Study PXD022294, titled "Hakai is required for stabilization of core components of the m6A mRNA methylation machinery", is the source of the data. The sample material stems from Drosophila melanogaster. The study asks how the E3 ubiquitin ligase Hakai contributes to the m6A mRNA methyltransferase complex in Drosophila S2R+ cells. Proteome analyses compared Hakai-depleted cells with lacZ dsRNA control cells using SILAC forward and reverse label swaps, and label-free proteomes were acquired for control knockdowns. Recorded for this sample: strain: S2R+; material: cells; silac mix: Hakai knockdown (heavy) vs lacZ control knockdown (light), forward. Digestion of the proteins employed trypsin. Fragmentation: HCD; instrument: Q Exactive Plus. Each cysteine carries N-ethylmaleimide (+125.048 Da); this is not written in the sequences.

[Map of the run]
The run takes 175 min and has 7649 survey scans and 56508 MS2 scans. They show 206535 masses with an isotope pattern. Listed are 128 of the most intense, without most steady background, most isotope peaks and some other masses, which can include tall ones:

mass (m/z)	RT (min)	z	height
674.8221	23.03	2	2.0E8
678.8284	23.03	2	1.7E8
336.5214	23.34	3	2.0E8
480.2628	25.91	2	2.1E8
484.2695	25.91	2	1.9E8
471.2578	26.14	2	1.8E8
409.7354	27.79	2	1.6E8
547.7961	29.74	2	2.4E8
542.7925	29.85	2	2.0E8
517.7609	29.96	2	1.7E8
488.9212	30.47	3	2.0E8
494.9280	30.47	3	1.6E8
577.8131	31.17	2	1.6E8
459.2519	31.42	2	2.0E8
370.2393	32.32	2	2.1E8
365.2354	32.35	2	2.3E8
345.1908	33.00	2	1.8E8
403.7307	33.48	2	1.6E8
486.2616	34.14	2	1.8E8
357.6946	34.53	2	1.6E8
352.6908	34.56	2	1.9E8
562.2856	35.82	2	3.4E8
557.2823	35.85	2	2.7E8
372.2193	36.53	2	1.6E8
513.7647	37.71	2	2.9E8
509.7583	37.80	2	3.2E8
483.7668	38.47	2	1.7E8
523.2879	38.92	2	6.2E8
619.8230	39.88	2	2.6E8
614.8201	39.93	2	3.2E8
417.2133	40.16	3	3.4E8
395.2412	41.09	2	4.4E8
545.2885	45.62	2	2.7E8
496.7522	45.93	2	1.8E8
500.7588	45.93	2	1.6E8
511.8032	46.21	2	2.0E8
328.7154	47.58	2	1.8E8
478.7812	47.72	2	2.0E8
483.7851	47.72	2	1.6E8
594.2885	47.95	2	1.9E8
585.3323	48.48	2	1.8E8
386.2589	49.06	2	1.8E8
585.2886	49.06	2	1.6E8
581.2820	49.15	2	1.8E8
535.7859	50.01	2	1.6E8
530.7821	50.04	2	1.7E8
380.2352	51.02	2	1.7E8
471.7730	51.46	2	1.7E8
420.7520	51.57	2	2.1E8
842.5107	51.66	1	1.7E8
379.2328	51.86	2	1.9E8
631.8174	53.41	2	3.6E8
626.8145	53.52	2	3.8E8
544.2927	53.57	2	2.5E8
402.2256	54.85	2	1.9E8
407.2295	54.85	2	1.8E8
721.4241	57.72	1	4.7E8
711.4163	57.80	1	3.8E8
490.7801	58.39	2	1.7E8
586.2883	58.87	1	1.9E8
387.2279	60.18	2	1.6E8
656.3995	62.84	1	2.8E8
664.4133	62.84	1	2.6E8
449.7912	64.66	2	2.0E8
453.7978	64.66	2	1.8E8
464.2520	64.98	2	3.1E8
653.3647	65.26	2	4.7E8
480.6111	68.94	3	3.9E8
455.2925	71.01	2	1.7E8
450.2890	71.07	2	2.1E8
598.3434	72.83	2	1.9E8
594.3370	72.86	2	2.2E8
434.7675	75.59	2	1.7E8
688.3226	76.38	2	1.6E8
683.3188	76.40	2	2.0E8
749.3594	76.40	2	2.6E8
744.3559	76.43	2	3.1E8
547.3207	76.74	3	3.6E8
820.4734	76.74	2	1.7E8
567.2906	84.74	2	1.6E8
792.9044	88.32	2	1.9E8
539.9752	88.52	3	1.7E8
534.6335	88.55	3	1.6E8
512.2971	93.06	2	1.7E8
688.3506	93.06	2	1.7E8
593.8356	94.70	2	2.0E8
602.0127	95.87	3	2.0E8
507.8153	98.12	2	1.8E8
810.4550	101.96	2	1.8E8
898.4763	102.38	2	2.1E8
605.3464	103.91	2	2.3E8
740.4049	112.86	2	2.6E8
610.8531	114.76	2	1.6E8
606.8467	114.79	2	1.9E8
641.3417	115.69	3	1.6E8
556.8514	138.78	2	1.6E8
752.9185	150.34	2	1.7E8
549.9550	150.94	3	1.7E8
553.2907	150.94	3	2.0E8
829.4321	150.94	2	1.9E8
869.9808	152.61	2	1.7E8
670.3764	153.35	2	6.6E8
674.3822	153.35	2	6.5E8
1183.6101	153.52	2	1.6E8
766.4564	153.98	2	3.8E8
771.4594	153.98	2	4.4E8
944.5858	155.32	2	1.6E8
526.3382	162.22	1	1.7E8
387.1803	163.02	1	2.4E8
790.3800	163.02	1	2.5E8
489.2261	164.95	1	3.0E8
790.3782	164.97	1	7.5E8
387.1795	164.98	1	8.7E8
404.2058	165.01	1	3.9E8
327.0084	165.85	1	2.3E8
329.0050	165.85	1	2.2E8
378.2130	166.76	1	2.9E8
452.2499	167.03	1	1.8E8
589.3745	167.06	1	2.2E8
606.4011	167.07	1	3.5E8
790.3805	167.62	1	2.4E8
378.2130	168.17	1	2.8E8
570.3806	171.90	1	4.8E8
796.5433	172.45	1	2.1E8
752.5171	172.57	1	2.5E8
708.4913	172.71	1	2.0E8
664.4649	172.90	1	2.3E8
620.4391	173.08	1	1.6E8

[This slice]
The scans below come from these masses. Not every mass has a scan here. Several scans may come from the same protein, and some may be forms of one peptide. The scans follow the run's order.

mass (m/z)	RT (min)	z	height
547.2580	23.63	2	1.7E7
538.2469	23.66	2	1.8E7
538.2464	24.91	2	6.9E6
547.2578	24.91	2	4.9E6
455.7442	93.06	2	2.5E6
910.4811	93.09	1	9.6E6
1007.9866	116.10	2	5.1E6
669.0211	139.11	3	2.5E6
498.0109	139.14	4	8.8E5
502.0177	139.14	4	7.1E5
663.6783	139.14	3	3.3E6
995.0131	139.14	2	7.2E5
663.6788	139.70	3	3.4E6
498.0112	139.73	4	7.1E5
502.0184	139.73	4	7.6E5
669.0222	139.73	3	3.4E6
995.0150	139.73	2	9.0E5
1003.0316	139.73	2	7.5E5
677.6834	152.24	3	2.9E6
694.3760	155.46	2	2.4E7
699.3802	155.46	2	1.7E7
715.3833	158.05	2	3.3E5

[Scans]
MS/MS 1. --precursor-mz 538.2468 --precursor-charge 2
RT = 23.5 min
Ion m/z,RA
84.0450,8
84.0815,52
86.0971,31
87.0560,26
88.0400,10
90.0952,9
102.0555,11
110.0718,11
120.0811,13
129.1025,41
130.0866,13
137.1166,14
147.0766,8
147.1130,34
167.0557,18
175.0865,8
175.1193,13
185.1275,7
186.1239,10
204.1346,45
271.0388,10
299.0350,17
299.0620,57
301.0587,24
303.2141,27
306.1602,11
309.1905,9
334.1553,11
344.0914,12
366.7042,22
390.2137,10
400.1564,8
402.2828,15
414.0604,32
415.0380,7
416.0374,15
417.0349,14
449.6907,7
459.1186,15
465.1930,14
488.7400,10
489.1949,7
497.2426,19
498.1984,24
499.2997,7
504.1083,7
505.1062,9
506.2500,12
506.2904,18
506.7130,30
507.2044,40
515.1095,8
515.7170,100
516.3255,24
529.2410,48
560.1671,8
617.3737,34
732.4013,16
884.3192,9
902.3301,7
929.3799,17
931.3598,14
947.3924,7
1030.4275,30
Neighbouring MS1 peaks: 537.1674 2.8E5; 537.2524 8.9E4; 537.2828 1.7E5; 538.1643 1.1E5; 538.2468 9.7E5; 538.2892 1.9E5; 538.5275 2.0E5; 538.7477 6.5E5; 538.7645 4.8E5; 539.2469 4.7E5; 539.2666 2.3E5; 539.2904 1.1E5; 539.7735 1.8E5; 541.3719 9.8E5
Peak annotations:
* 147.1130 = y1
* 303.2141 = y2
* 402.2828 = y3
* 516.3255 = y4
* 617.3737 = y5
* 309.1905 = y5++
* 732.4013 = y6
* 366.7042 = y6++
* 344.0914 = b2
* 459.1186 = b3
* 560.1671 = b4
* 929.3799 = b7
* 465.1930 = b7++
* 129.1025 = y1-H2O
* 130.0866 = y1-NH3
* 499.2997 = y4-NH3
* 529.2410 = parent-H2O++
* 84.0815 = Imm-K-NH3
* 87.0560 = Imm-N
* 88.0400 = Imm-D
Top candidate: CDDTNVRK [secure]
Source protein: GTPase-GDP dissociation stimulator vimar (vimar, A1Z6S7)

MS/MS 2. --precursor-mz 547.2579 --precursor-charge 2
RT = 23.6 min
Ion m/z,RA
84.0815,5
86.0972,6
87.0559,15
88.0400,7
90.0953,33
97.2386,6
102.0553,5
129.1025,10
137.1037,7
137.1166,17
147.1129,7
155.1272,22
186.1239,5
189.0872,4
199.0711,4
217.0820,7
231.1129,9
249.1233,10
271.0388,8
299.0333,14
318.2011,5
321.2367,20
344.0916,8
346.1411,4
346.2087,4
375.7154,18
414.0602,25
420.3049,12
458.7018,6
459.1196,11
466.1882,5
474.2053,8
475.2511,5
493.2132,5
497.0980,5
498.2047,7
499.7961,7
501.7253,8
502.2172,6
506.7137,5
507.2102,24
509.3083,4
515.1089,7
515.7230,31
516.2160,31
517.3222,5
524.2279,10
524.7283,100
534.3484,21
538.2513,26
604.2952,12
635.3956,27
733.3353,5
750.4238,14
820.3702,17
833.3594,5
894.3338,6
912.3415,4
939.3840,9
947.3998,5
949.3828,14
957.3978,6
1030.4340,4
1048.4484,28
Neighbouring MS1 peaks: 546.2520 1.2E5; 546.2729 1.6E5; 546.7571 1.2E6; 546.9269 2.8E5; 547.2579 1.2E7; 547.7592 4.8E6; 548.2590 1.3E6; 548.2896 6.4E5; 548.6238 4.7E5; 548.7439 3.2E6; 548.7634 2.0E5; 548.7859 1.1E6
Against scan 1, this peptide measures about 18.02 Da heavier. The peaks in common include that scan's b2 and b3. Shifted by that mass, divided by the ion's charge: that scan's y2 to 321.2367, y3 to 420.3049, y4 to 534.3484, y5 to 635.3956, y5++ to 318.2011.
Peak annotations:
* 155.1272 = y1
* 321.2367 = y2
* 420.3049 = y3
* 534.3484 = y4
* 635.3956 = y5
* 318.2011 = y5++
* 750.4238 = y6
* 375.7154 = y6++
* 344.0916 = b2
* 459.1196 = b3
* 939.3840 = b7
* 137.1166 = y1-H2O
* 517.3222 = y4-NH3
* 538.2513 = parent-H2O++
* 87.0559 = Imm-N
* 88.0400 = Imm-D
Top candidate: CDDTNVR[Label:13C(6)15N(4)]K[Label:13C(6)15N(2)] [secure]
Source protein: GTPase-GDP dissociation stimulator vimar (vimar, A1Z6S7)

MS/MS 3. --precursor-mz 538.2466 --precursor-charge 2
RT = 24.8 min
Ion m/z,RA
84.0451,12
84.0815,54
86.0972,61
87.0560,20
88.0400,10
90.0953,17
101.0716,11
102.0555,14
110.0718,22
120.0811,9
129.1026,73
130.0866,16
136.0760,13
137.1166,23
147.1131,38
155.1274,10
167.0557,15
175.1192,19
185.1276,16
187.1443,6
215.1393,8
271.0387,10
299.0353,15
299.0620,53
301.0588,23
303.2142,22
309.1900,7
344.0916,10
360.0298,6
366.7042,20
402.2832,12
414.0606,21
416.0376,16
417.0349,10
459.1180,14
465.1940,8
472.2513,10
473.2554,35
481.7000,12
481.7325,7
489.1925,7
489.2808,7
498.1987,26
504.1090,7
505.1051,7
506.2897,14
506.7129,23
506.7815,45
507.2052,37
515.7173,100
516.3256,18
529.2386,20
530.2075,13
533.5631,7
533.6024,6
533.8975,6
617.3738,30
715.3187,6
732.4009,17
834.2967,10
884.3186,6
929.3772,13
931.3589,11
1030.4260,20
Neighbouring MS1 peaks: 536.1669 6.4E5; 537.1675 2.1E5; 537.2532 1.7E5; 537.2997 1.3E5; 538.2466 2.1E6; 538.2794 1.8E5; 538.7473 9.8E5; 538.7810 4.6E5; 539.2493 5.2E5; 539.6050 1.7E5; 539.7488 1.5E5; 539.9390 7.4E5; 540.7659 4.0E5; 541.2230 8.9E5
The same precursor as scan 1. Recurring here: that scan's y1, y2, y3, y4, y5, y5++, y6 and y6++.
Peak annotations:
* 147.1131 = y1
* 303.2142 = y2
* 402.2832 = y3
* 516.3256 = y4
* 617.3738 = y5
* 309.1900 = y5++
* 732.4009 = y6
* 366.7042 = y6++
* 344.0916 = b2
* 459.1180 = b3
* 929.3772 = b7
* 465.1940 = b7++
* 129.1026 = y1-H2O
* 130.0866 = y1-NH3
* 529.2386 = parent-H2O++
* 84.0815 = Imm-K-NH3
* 87.0560 = Imm-N
* 88.0400 = Imm-D
Top candidate: CDDTNVRK [secure]
Source protein: GTPase-GDP dissociation stimulator vimar (vimar, A1Z6S7)

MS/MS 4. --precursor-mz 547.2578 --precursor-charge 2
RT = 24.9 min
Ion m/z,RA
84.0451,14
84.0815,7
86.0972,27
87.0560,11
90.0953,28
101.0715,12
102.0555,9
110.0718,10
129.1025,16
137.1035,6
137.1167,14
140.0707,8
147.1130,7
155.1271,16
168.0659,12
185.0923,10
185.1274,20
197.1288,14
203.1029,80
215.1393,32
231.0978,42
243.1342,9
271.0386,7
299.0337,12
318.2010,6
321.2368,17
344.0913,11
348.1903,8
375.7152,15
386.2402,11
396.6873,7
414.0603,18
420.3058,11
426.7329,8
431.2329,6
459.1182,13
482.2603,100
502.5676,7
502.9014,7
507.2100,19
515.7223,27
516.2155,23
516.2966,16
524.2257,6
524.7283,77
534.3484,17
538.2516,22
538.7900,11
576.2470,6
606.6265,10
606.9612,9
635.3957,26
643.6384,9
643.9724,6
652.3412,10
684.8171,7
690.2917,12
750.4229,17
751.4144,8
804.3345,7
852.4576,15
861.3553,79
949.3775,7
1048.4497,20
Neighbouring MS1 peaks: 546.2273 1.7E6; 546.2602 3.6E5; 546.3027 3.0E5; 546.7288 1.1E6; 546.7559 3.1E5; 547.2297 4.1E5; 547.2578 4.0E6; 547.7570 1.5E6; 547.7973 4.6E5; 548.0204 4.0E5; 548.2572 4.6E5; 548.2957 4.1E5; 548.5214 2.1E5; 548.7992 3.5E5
Same precursor as scan 2. Shared peaks include scan 2's y1, y2, y3, y4, y5, y5++, y6 and y6++.
Peak annotations:
* 155.1271 = y1
* 321.2368 = y2
* 420.3058 = y3
* 534.3484 = y4
* 635.3957 = y5
* 318.2010 = y5++
* 750.4229 = y6
* 375.7152 = y6++
* 344.0913 = b2
* 459.1182 = b3
* 137.1167 = y1-H2O
* 538.2516 = parent-H2O++
* 87.0560 = Imm-N
Top candidate: CDDTNVR[Label:13C(6)15N(4)]K[Label:13C(6)15N(2)] [probable]
Source protein: GTPase-GDP dissociation stimulator vimar (vimar, A1Z6S7)

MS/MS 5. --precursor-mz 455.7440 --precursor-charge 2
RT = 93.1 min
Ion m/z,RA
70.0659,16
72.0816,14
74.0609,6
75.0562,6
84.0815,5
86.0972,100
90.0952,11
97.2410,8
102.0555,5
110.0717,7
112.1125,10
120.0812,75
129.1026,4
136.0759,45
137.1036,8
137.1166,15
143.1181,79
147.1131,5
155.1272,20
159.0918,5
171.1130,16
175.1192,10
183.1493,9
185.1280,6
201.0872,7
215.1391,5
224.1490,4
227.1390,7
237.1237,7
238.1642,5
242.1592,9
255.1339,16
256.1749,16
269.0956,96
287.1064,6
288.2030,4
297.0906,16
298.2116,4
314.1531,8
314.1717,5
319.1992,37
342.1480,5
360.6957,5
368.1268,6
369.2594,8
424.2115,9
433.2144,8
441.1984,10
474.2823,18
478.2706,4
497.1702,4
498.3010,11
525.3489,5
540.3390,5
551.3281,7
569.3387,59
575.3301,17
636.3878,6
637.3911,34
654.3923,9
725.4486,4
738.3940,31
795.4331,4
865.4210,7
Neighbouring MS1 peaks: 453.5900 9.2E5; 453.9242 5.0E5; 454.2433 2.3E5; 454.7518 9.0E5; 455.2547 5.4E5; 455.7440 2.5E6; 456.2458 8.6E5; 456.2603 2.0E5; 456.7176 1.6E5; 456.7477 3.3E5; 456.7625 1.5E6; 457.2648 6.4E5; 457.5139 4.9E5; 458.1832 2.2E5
Peak annotations:
* 155.1272 = y1
* 256.1749 = y2
* 369.2594 = y3
* 498.3010 = y4
* 569.3387 = y5
* 342.1480 = b2
* 137.1166 = y1-H2O
* 238.1642 = y2-H2O
* 551.3281 = y5-H2O
* 314.1531 = a2
* 314.1717 = internal-IAE
* 74.0609 = Imm-T
* 86.0972 = Imm-L/I
* 102.0555 = Imm-E
Top candidate: CIAEITK[Label:13C(6)15N(2)] [secure]
Source protein: GTPase-GDP dissociation stimulator vimar (vimar, A1Z6S7)

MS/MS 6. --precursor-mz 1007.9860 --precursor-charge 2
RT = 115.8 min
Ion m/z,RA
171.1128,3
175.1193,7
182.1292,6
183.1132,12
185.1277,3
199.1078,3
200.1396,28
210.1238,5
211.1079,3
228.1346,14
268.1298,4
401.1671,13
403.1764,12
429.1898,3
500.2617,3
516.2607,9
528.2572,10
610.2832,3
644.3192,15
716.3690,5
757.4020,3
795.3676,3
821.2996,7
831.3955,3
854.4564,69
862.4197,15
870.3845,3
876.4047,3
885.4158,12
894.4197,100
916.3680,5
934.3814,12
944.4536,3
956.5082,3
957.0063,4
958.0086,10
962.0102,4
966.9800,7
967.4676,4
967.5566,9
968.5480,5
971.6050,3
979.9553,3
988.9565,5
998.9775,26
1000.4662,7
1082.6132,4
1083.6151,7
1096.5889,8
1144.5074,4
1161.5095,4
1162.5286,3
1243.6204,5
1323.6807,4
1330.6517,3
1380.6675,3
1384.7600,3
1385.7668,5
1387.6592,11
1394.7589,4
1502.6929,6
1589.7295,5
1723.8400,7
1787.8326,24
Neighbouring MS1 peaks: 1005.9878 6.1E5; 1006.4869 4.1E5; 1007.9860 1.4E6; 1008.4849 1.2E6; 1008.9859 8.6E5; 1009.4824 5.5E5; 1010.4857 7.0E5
Peak annotations:
* 175.1193 = y1
* 403.1764 = y2
* 516.2607 = y3
* 644.3192 = y4
* 757.4020 = y5
* 854.4564 = y6
* 1096.5889 = y8
* 1243.6204 = y9
* 1330.6517 = y10
* 1502.6929 = y12
* 1589.7295 = y13
* 795.3676 = y13++
* 1787.8326 = y15
* 894.4197 = y15++
* 228.1346 = b2
* 1161.5095 = b11
* 1323.6807 = y11-CH4SO
* 1723.8400 = y15-CH4SO
* 862.4197 = y15-CH4SO++
* 885.4158 = y15-H2O++
* 210.1238 = b2-H2O
* 211.1079 = b2-NH3
* 610.2832 = b6-H2O
* 200.1396 = a2
* 998.9775 = parent-H2O++
* 171.1128 = internal-PT-CO
* 199.1078 = internal-PT
* 401.1671 = internal-PTSD
Top candidate: QVPTSDGSM[Oxidation]ELPIQICR [secure]
Source protein: GTPase-GDP dissociation stimulator vimar (vimar, A1Z6S7)

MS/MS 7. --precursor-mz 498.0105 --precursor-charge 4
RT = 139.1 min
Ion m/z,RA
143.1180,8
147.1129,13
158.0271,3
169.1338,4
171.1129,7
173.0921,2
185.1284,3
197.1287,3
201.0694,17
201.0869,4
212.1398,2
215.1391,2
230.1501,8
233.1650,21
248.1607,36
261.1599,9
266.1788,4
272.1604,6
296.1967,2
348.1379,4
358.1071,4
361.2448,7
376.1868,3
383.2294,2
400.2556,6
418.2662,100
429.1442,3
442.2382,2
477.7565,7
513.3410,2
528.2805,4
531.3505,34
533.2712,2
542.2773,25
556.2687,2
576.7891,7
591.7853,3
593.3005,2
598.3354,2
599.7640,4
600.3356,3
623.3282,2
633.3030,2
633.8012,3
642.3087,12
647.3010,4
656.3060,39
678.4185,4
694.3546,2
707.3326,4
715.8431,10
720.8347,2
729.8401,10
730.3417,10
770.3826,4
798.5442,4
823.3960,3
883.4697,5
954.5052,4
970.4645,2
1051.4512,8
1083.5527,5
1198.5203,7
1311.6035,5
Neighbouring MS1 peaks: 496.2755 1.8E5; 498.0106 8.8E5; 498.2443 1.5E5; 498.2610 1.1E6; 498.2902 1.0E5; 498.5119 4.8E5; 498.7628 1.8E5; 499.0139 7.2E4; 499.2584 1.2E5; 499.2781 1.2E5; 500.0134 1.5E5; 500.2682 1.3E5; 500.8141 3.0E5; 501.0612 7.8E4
Peak annotations:
* 147.1129 = y1
* 248.1607 = y2
* 361.2448 = y3
* 418.2662 = y4
* 531.3505 = y5
* 266.1788 = y5++
* 678.4185 = y6
* 261.1599 = b2
* 376.1868 = b3
* 770.3826 = b6
* 883.4697 = b7
* 442.2382 = b7++
* 954.5052 = b8
* 477.7565 = b8++
* 1083.5527 = b9
* 542.2773 = b9++
* 1311.6035 = b10
* 656.3060 = b10++
* 729.8401 = b11++
* 230.1501 = y2-H2O
* 400.2556 = y4-H2O
* 513.3410 = y5-H2O
* 623.3282 = b5-H2O
* 533.2712 = b9-H2O++
* 647.3010 = b10-H2O++
* 720.8347 = b11-H2O++
* 233.1650 = a2
* 143.1180 = internal-LG-CO
* 171.1129 = internal-LG
* 173.0921 = internal-AE-CO
* 185.1284 = internal-LA
* 197.1287 = internal-LT-H2O
* 201.0869 = internal-AE
* 215.1391 = internal-LT
* 272.1604 = internal-GLT
* 358.1071 = internal-EC
* 429.1442 = internal-AEC
* 730.3417 = b11++ iso1
Top candidate: LFDKHELAECFLGLTK [secure]
Source protein: GTPase-GDP dissociation stimulator vimar (vimar, A1Z6S7)

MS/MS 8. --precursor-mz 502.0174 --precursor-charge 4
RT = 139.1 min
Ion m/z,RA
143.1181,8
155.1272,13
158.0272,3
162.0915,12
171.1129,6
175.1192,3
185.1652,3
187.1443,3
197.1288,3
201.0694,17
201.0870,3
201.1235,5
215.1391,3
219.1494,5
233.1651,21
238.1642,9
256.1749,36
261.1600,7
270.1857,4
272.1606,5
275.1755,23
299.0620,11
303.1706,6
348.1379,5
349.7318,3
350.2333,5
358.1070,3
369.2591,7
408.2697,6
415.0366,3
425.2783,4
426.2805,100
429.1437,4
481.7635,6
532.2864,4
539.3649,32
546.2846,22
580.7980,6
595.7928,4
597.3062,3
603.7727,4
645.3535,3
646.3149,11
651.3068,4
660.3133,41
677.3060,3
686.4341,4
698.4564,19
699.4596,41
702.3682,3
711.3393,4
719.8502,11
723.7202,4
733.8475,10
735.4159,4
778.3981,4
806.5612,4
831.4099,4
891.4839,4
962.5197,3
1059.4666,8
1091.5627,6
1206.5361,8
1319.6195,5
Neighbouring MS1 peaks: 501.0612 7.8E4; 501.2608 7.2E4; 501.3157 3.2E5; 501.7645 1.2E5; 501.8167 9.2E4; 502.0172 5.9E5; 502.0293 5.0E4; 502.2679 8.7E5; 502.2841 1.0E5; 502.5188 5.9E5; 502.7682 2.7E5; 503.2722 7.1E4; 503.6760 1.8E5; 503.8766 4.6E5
Peak annotations:
* 155.1272 = y1
* 256.1749 = y2
* 369.2591 = y3
* 426.2805 = y4
* 539.3649 = y5
* 270.1857 = y5++
* 686.4341 = y6
* 261.1600 = b2
* 778.3981 = b6
* 891.4839 = b7
* 962.5197 = b8
* 481.7635 = b8++
* 1091.5627 = b9
* 546.2846 = b9++
* 1319.6195 = b10
* 660.3133 = b10++
* 733.8475 = b11++
* 238.1642 = y2-H2O
* 408.2697 = y4-H2O
* 651.3068 = b10-H2O++
* 233.1651 = a2
* 143.1181 = internal-LG-CO
* 171.1129 = internal-LG
* 187.1443 = internal-LT-CO
* 197.1288 = internal-LT-H2O
* 201.0870 = internal-AE
* 215.1391 = internal-LT
* 272.1606 = internal-GLT
* 358.1070 = internal-EC
* 429.1437 = internal-AEC
Top candidate: LFDK[Label:13C(6)15N(2)]HELAECFLGLTK[Label:13C(6)15N(2)] [secure]
Source protein: GTPase-GDP dissociation stimulator vimar (vimar, A1Z6S7)

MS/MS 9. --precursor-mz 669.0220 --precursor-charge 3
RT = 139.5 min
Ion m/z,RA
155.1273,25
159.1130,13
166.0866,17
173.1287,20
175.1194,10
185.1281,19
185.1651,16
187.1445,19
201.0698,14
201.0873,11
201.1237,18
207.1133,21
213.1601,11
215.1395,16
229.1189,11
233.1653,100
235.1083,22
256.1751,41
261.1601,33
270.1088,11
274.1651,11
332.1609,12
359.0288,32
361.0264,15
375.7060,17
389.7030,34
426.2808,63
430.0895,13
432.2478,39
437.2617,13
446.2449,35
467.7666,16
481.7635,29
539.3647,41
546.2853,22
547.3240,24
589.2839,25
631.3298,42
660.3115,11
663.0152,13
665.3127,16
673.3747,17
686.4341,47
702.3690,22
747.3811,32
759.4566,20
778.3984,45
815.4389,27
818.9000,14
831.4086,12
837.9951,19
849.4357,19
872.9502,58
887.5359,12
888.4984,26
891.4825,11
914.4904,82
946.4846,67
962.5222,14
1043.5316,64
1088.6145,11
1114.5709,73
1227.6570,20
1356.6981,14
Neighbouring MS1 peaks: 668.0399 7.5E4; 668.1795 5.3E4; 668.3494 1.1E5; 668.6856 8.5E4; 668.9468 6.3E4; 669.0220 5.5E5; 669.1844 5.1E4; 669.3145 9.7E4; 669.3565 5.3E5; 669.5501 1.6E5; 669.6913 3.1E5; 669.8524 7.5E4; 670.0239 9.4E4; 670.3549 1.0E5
Same neutral mass as scan 8, at another charge and at about the same time. Recurring here: that scan's b8++, b9++, b10++, y1, y2, y4, y5 and y6.
Peak annotations:
* 155.1273 = y1
* 256.1751 = y2
* 426.2808 = y4
* 539.3647 = y5
* 686.4341 = y6
* 914.4904 = y7
* 1043.5316 = y8
* 1114.5709 = y9
* 1227.6570 = y10
* 1356.6981 = y11
* 747.3811 = y12++
* 815.4389 = y13++
* 872.9502 = y14++
* 946.4846 = y15++
* 631.3298 = y15+++
* 261.1601 = b2
* 778.3984 = b6
* 389.7030 = b6++
* 891.4825 = b7
* 446.2449 = b7++
* 962.5222 = b8
* 481.7635 = b8++
* 546.2853 = b9++
* 660.3115 = b10++
* 818.9000 = b13++
* 233.1653 = a2
* 663.0152 = parent-H2O+++
* 185.1281 = internal-LA
* 187.1445 = internal-LT-CO
* 201.0873 = internal-AE
* 215.1395 = internal-LT
Top candidate: LFDK[Label:13C(6)15N(2)]HELAECFLGLTK[Label:13C(6)15N(2)] [secure]
Source protein: GTPase-GDP dissociation stimulator vimar (vimar, A1Z6S7)

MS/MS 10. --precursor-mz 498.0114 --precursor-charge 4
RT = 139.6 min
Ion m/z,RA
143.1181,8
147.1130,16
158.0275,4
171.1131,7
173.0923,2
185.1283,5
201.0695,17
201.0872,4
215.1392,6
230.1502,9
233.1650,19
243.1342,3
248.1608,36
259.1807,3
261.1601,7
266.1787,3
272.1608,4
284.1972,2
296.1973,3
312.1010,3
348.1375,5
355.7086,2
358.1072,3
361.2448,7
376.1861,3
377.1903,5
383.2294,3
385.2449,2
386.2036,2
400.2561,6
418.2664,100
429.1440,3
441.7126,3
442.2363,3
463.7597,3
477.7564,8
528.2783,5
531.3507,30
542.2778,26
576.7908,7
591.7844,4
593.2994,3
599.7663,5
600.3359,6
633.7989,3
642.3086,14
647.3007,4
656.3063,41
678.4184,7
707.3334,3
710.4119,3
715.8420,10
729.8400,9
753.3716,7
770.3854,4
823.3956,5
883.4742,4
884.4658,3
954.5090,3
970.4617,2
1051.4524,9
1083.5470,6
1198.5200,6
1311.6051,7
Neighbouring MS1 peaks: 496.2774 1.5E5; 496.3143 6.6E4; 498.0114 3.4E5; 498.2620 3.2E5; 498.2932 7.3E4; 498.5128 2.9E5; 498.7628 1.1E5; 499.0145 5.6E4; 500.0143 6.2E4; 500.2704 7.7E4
Same precursor as scan 7 and at about the same time. Recurring here: scan 7's b11++, y1, y2, y3, y4, y5, y5++ and y6.
Peak annotations:
* 147.1130 = y1
* 248.1608 = y2
* 361.2448 = y3
* 418.2664 = y4
* 531.3507 = y5
* 266.1787 = y5++
* 678.4184 = y6
* 261.1601 = b2
* 376.1861 = b3
* 770.3854 = b6
* 883.4742 = b7
* 442.2363 = b7++
* 954.5090 = b8
* 477.7564 = b8++
* 1083.5470 = b9
* 542.2778 = b9++
* 1311.6051 = b10
* 656.3063 = b10++
* 729.8400 = b11++
* 230.1502 = y2-H2O
* 400.2561 = y4-H2O
* 647.3007 = b10-H2O++
* 233.1650 = a2
* 143.1181 = internal-LG-CO
* 171.1131 = internal-LG
* 173.0923 = internal-AE-CO
* 185.1283 = internal-LA
* 201.0872 = internal-AE
* 215.1392 = internal-LT
* 243.1342 = internal-EL
* 272.1608 = internal-GLT
* 284.1972 = internal-LGL
* 358.1072 = internal-EC
* 385.2449 = internal-LGLT
* 429.1440 = internal-AEC
Top candidate: LFDKHELAECFLGLTK [secure]
Source protein: GTPase-GDP dissociation stimulator vimar (vimar, A1Z6S7)

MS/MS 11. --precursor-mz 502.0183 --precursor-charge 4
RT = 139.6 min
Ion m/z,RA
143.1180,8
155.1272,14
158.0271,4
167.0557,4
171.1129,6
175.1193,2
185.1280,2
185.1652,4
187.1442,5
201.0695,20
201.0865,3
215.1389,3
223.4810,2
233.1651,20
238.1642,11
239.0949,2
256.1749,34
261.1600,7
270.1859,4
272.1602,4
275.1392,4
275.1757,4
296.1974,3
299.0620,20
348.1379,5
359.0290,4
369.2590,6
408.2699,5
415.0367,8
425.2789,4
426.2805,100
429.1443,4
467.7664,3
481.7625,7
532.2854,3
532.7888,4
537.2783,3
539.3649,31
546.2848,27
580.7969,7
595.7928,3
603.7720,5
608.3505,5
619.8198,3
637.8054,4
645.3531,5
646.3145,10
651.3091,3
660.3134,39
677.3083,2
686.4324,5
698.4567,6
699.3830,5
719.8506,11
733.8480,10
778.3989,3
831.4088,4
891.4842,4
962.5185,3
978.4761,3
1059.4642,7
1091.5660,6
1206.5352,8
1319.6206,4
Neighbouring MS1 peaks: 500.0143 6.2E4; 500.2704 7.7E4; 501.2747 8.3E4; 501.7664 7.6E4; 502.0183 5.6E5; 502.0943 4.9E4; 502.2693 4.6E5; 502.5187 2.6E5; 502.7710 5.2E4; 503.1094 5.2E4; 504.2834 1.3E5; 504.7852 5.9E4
The same neutral mass as scan 9, in a different charge state and at about the same time. Shared peaks include that scan's b8++, b9++, b10++, y1, y2, y4, y5 and y6.
Peak annotations:
* 155.1272 = y1
* 256.1749 = y2
* 369.2590 = y3
* 426.2805 = y4
* 539.3649 = y5
* 270.1859 = y5++
* 686.4324 = y6
* 261.1600 = b2
* 778.3989 = b6
* 891.4842 = b7
* 962.5185 = b8
* 481.7625 = b8++
* 1091.5660 = b9
* 546.2848 = b9++
* 1319.6206 = b10
* 660.3134 = b10++
* 733.8480 = b11++
* 238.1642 = y2-H2O
* 408.2699 = y4-H2O
* 537.2783 = b9-H2O++
* 651.3091 = b10-H2O++
* 233.1651 = a2
* 143.1180 = internal-LG-CO
* 171.1129 = internal-LG
* 185.1280 = internal-LA
* 187.1442 = internal-LT-CO
* 201.0865 = internal-AE
* 215.1389 = internal-LT
* 272.1602 = internal-GLT
* 429.1443 = internal-AEC
Top candidate: LFDK[Label:13C(6)15N(2)]HELAECFLGLTK[Label:13C(6)15N(2)] [secure]
Source protein: GTPase-GDP dissociation stimulator vimar (vimar, A1Z6S7)

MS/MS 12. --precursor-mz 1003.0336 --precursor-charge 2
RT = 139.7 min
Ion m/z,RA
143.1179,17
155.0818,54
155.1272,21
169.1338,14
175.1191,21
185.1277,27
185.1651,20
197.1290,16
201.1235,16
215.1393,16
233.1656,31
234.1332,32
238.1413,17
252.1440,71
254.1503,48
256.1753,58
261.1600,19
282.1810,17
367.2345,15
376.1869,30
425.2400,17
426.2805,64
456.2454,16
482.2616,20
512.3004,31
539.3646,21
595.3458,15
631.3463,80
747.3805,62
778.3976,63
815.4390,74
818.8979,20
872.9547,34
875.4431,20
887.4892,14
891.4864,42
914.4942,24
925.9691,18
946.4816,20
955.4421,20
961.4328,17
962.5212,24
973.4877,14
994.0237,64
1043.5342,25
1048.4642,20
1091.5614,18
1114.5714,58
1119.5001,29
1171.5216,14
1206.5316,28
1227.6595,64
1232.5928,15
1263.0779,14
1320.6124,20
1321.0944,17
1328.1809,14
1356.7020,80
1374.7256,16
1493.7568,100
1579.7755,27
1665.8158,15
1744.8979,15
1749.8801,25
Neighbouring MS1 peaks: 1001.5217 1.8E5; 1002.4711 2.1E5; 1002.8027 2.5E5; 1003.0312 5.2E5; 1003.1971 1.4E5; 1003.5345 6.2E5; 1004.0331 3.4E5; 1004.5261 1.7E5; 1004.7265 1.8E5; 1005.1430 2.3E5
Same neutral mass as scan 9, in a different charge state and at about the same time. Recurring here: that scan's y8, y9, y10, y11, y12++, y13++, y14++ and y15++.
Peak annotations:
* 155.1272 = y1
* 256.1753 = y2
* 426.2805 = y4
* 539.3646 = y5
* 914.4942 = y7
* 1043.5342 = y8
* 1114.5714 = y9
* 1227.6595 = y10
* 1356.7020 = y11
* 1493.7568 = y12
* 747.3805 = y12++
* 815.4390 = y13++
* 1744.8979 = y14
* 872.9547 = y14++
* 946.4816 = y15++
* 261.1600 = b2
* 376.1869 = b3
* 512.3004 = b4
* 778.3976 = b6
* 891.4864 = b7
* 962.5212 = b8
* 1091.5614 = b9
* 1579.7755 = b12
* 818.8979 = b13++
* 1749.8801 = b14
* 875.4431 = b14++
* 925.9691 = b15++
* 631.3463 = b5-H2O
* 233.1656 = a2
* 994.0237 = parent-H2O++
* 185.1277 = internal-LA
* 197.1290 = internal-LT-H2O
* 215.1393 = internal-LT
* 252.1440 = internal-DK[Label:13C(6)15N(2)]
Top candidate: LFDK[Label:13C(6)15N(2)]HELAECFLGLTK[Label:13C(6)15N(2)] [probable]
Source protein: GTPase-GDP dissociation stimulator vimar (vimar, A1Z6S7)

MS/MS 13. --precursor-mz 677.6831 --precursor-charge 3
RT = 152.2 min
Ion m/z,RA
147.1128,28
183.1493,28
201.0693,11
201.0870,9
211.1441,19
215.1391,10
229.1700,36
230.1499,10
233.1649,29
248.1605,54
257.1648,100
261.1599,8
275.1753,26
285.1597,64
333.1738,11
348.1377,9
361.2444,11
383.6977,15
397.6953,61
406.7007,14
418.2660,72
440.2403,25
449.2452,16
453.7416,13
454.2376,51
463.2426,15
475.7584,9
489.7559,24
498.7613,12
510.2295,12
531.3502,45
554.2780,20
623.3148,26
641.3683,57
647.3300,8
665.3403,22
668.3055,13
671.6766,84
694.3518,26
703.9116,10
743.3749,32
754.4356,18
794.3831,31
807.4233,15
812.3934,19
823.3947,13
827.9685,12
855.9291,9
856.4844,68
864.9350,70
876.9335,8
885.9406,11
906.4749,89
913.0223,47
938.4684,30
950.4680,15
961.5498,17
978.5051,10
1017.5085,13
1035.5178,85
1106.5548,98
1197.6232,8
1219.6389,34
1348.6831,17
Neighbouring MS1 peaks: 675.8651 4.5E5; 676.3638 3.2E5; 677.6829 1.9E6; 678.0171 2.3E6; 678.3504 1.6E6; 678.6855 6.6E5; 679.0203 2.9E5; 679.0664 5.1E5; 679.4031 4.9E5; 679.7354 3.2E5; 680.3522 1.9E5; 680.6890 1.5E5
Compared with scan 10, the neutral mass is about 42.01 Da heavier. Shared peaks include scan 10's y1, y2, y3, y4 and y5. Shifted by that mass, divided by the ion's charge: that scan's b6 to 812.3934, b7++ to 463.2426, b8++ to 498.7613.
Peak annotations:
* 147.1128 = y1
* 248.1605 = y2
* 361.2444 = y3
* 418.2660 = y4
* 531.3502 = y5
* 906.4749 = y7
* 453.7416 = y7++
* 1035.5178 = y8
* 1106.5548 = y9
* 1219.6389 = y10
* 1348.6831 = y11
* 743.3749 = y12++
* 807.4233 = y13++
* 864.9350 = y14++
* 938.4684 = y15++
* 812.3934 = b6
* 406.7007 = b6++
* 463.2426 = b7++
* 498.7613 = b8++
* 230.1499 = y2-H2O
* 1017.5085 = y8-H2O
* 855.9291 = y14-H2O++
* 285.1597 = b2-H2O
* 665.3403 = b5-H2O
* 333.1738 = b5-H2O++
* 794.3831 = b6-H2O
* 397.6953 = b6-H2O++
* 454.2376 = b7-H2O++
* 978.5051 = b8-H2O
* 489.7559 = b8-H2O++
* 554.2780 = b9-H2O++
* 668.3055 = b10-H2O++
* 275.1753 = a2
* 671.6766 = parent-H2O+++
* 201.0870 = internal-AE
* 215.1391 = internal-LT
* 233.1649 = internal-FL-CO
* 261.1599 = internal-FL
* 510.2295 = internal-DKHE
Top candidate: [Acetyl]-LFDKHELAECFLGLTK [probable]
Source protein: GTPase-GDP dissociation stimulator vimar (vimar, A1Z6S7)

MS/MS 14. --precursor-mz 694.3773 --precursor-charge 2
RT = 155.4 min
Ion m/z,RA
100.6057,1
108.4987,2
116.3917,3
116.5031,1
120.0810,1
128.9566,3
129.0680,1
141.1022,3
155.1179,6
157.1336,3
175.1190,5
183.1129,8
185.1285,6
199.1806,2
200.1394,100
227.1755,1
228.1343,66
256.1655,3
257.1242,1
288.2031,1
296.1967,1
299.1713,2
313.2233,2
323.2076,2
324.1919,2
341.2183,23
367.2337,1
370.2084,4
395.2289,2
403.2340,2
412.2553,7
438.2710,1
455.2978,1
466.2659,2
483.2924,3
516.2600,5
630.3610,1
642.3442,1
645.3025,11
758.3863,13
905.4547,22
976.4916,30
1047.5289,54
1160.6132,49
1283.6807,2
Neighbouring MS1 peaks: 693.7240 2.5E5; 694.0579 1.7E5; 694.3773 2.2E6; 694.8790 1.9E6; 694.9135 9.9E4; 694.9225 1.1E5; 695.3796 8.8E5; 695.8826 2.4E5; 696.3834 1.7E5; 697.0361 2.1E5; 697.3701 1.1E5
Peak annotations:
* 175.1190 = y1
* 288.2031 = y2
* 516.2600 = y3
* 645.3025 = y4
* 758.3863 = y5
* 905.4547 = y6
* 976.4916 = y7
* 1047.5289 = y8
* 1160.6132 = y9
* 228.1343 = b2
* 341.2183 = b3
* 412.2553 = b4
* 483.2924 = b5
* 630.3610 = b6
* 323.2076 = b3-H2O
* 324.1919 = b3-NH3
* 395.2289 = b4-NH3
* 466.2659 = b5-NH3
* 200.1394 = a2
* 313.2233 = a3
* 455.2978 = a5
* 157.1336 = internal-IA-CO
* 185.1285 = internal-IA
* 199.1806 = internal-II-CO
* 227.1755 = internal-II
* 256.1655 = internal-IAA
* 403.2340 = internal-IAAF
* 120.0810 = Imm-F
Top candidate: NIIAAFLECLR [secure]
Source protein: GTPase-GDP dissociation stimulator vimar (vimar, A1Z6S7)

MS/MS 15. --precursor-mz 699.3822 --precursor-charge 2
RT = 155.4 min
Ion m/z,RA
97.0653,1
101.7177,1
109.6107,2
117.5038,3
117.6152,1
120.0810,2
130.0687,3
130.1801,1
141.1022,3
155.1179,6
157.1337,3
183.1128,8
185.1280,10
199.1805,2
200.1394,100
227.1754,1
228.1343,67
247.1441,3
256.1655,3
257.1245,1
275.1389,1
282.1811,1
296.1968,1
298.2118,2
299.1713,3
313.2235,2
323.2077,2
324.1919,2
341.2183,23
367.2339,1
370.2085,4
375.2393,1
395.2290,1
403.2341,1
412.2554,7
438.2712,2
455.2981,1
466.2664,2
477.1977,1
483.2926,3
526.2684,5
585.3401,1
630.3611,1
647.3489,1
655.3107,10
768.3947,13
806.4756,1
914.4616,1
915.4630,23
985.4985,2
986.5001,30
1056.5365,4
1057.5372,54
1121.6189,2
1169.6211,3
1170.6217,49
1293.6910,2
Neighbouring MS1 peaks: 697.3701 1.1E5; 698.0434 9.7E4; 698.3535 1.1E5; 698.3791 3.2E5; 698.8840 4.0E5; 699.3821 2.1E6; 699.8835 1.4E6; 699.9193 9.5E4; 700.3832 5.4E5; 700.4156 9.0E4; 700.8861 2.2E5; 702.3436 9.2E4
Against scan 14, the neutral mass is about 10.01 Da heavier. The peaks in common include that scan's b2, b3, b4, b5 and b6. Shifted by that mass: scan 14's y1 to 185.1280, y2 to 298.2118, y3 to 526.2684, y4 to 655.3107, y5 to 768.3947.
Peak annotations:
* 185.1280 = y1
* 298.2118 = y2
* 526.2684 = y3
* 655.3107 = y4
* 768.3947 = y5
* 915.4630 = y6
* 986.5001 = y7
* 1057.5372 = y8
* 1170.6217 = y9
* 228.1343 = b2
* 341.2183 = b3
* 412.2554 = b4
* 483.2926 = b5
* 630.3611 = b6
* 323.2077 = b3-H2O
* 324.1919 = b3-NH3
* 395.2290 = b4-NH3
* 466.2664 = b5-NH3
* 200.1394 = a2
* 313.2235 = a3
* 455.2981 = a5
* 199.1805 = internal-II-CO
* 227.1754 = internal-II
* 256.1655 = internal-IAA
* 403.2341 = internal-IAAF
* 120.0810 = Imm-F
Top candidate: NIIAAFLECLR[Label:13C(6)15N(4)] [secure]
Source protein: GTPase-GDP dissociation stimulator vimar (vimar, A1Z6S7)

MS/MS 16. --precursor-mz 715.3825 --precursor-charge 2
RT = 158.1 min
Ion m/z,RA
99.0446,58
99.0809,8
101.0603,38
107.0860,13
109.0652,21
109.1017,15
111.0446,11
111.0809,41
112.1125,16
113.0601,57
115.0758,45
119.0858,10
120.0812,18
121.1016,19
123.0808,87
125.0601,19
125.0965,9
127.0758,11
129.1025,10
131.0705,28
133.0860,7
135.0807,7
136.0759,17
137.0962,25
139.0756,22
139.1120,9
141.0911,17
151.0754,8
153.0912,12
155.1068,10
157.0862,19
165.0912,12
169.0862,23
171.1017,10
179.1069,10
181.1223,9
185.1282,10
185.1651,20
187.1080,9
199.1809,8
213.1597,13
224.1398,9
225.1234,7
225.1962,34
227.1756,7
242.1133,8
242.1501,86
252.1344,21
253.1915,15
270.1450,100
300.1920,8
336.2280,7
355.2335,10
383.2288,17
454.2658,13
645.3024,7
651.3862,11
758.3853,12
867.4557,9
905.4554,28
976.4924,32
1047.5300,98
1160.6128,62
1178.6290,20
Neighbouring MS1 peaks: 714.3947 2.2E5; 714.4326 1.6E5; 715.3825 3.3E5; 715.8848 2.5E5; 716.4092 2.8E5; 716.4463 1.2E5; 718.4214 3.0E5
Relative to scan 14, this peptide measures about 42.01 Da heavier. The peaks in common include scan 14's y4, y5, y6, y7, y8 and y9. Moved by the same mass: scan 14's b2 to 270.1450, b3 to 383.2288, b4 to 454.2658.
Peak annotations:
* 645.3024 = y4
* 758.3853 = y5
* 905.4554 = y6
* 976.4924 = y7
* 1047.5300 = y8
* 1160.6128 = y9
* 270.1450 = b2
* 383.2288 = b3
* 454.2658 = b4
* 252.1344 = b2-H2O
* 242.1501 = a2
* 355.2335 = a3
* 120.0812 = Imm-F
Top candidate: [Acetyl]-NIIAAFLECLR [favoured]
Source protein: GTPase-GDP dissociation stimulator vimar (vimar, A1Z6S7), if the peptide is right

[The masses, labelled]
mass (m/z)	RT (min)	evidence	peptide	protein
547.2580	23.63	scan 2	CDDTNVR[Label:13C(6)15N(4)]K[Label:13C(6)15N(2)]	vimar
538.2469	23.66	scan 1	CDDTNVRK	vimar
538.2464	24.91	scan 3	CDDTNVRK	vimar
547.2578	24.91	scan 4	CDDTNVR[Label:13C(6)15N(4)]K[Label:13C(6)15N(2)]	vimar
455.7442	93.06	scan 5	CIAEITK[Label:13C(6)15N(2)]	vimar
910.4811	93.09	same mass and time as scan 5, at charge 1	CIAEITK[Label:13C(6)15N(2)]	vimar
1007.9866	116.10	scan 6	QVPTSDGSM[Oxidation]ELPIQICR	vimar
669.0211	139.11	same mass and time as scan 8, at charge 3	LFDK[Label:13C(6)15N(2)]HELAECFLGLTK[Label:13C(6)15N(2)]	vimar
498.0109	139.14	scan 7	LFDKHELAECFLGLTK	vimar
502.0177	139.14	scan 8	LFDK[Label:13C(6)15N(2)]HELAECFLGLTK[Label:13C(6)15N(2)]	vimar
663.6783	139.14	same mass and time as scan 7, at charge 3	LFDKHELAECFLGLTK	vimar
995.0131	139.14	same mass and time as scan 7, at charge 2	LFDKHELAECFLGLTK	vimar
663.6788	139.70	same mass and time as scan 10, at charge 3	LFDKHELAECFLGLTK	vimar
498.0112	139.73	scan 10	LFDKHELAECFLGLTK	vimar
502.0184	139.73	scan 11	LFDK[Label:13C(6)15N(2)]HELAECFLGLTK[Label:13C(6)15N(2)]	vimar
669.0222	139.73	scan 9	LFDK[Label:13C(6)15N(2)]HELAECFLGLTK[Label:13C(6)15N(2)]	vimar
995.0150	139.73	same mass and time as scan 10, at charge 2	LFDKHELAECFLGLTK	vimar
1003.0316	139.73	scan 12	LFDK[Label:13C(6)15N(2)]HELAECFLGLTK[Label:13C(6)15N(2)]	vimar
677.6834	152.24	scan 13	[Acetyl]-LFDKHELAECFLGLTK	vimar
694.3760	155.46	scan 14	NIIAAFLECLR	vimar
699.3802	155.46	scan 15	NIIAAFLECLR[Label:13C(6)15N(4)]	vimar
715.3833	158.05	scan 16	[Acetyl]-NIIAAFLECLR (uncertain)	vimar, if the peptide is right

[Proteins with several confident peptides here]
- Scans 1, 2, 3, 4, 5, 6, 7, 8, 9, 10, 11, 12, 13, 14 and 15: 5 peptides of GTPase-GDP dissociation stimulator vimar (vimar, A1Z6S7). These scans cover residues 38-61, 66-72 and 84-111 of its 635 residues. Scan 16 may belong here too.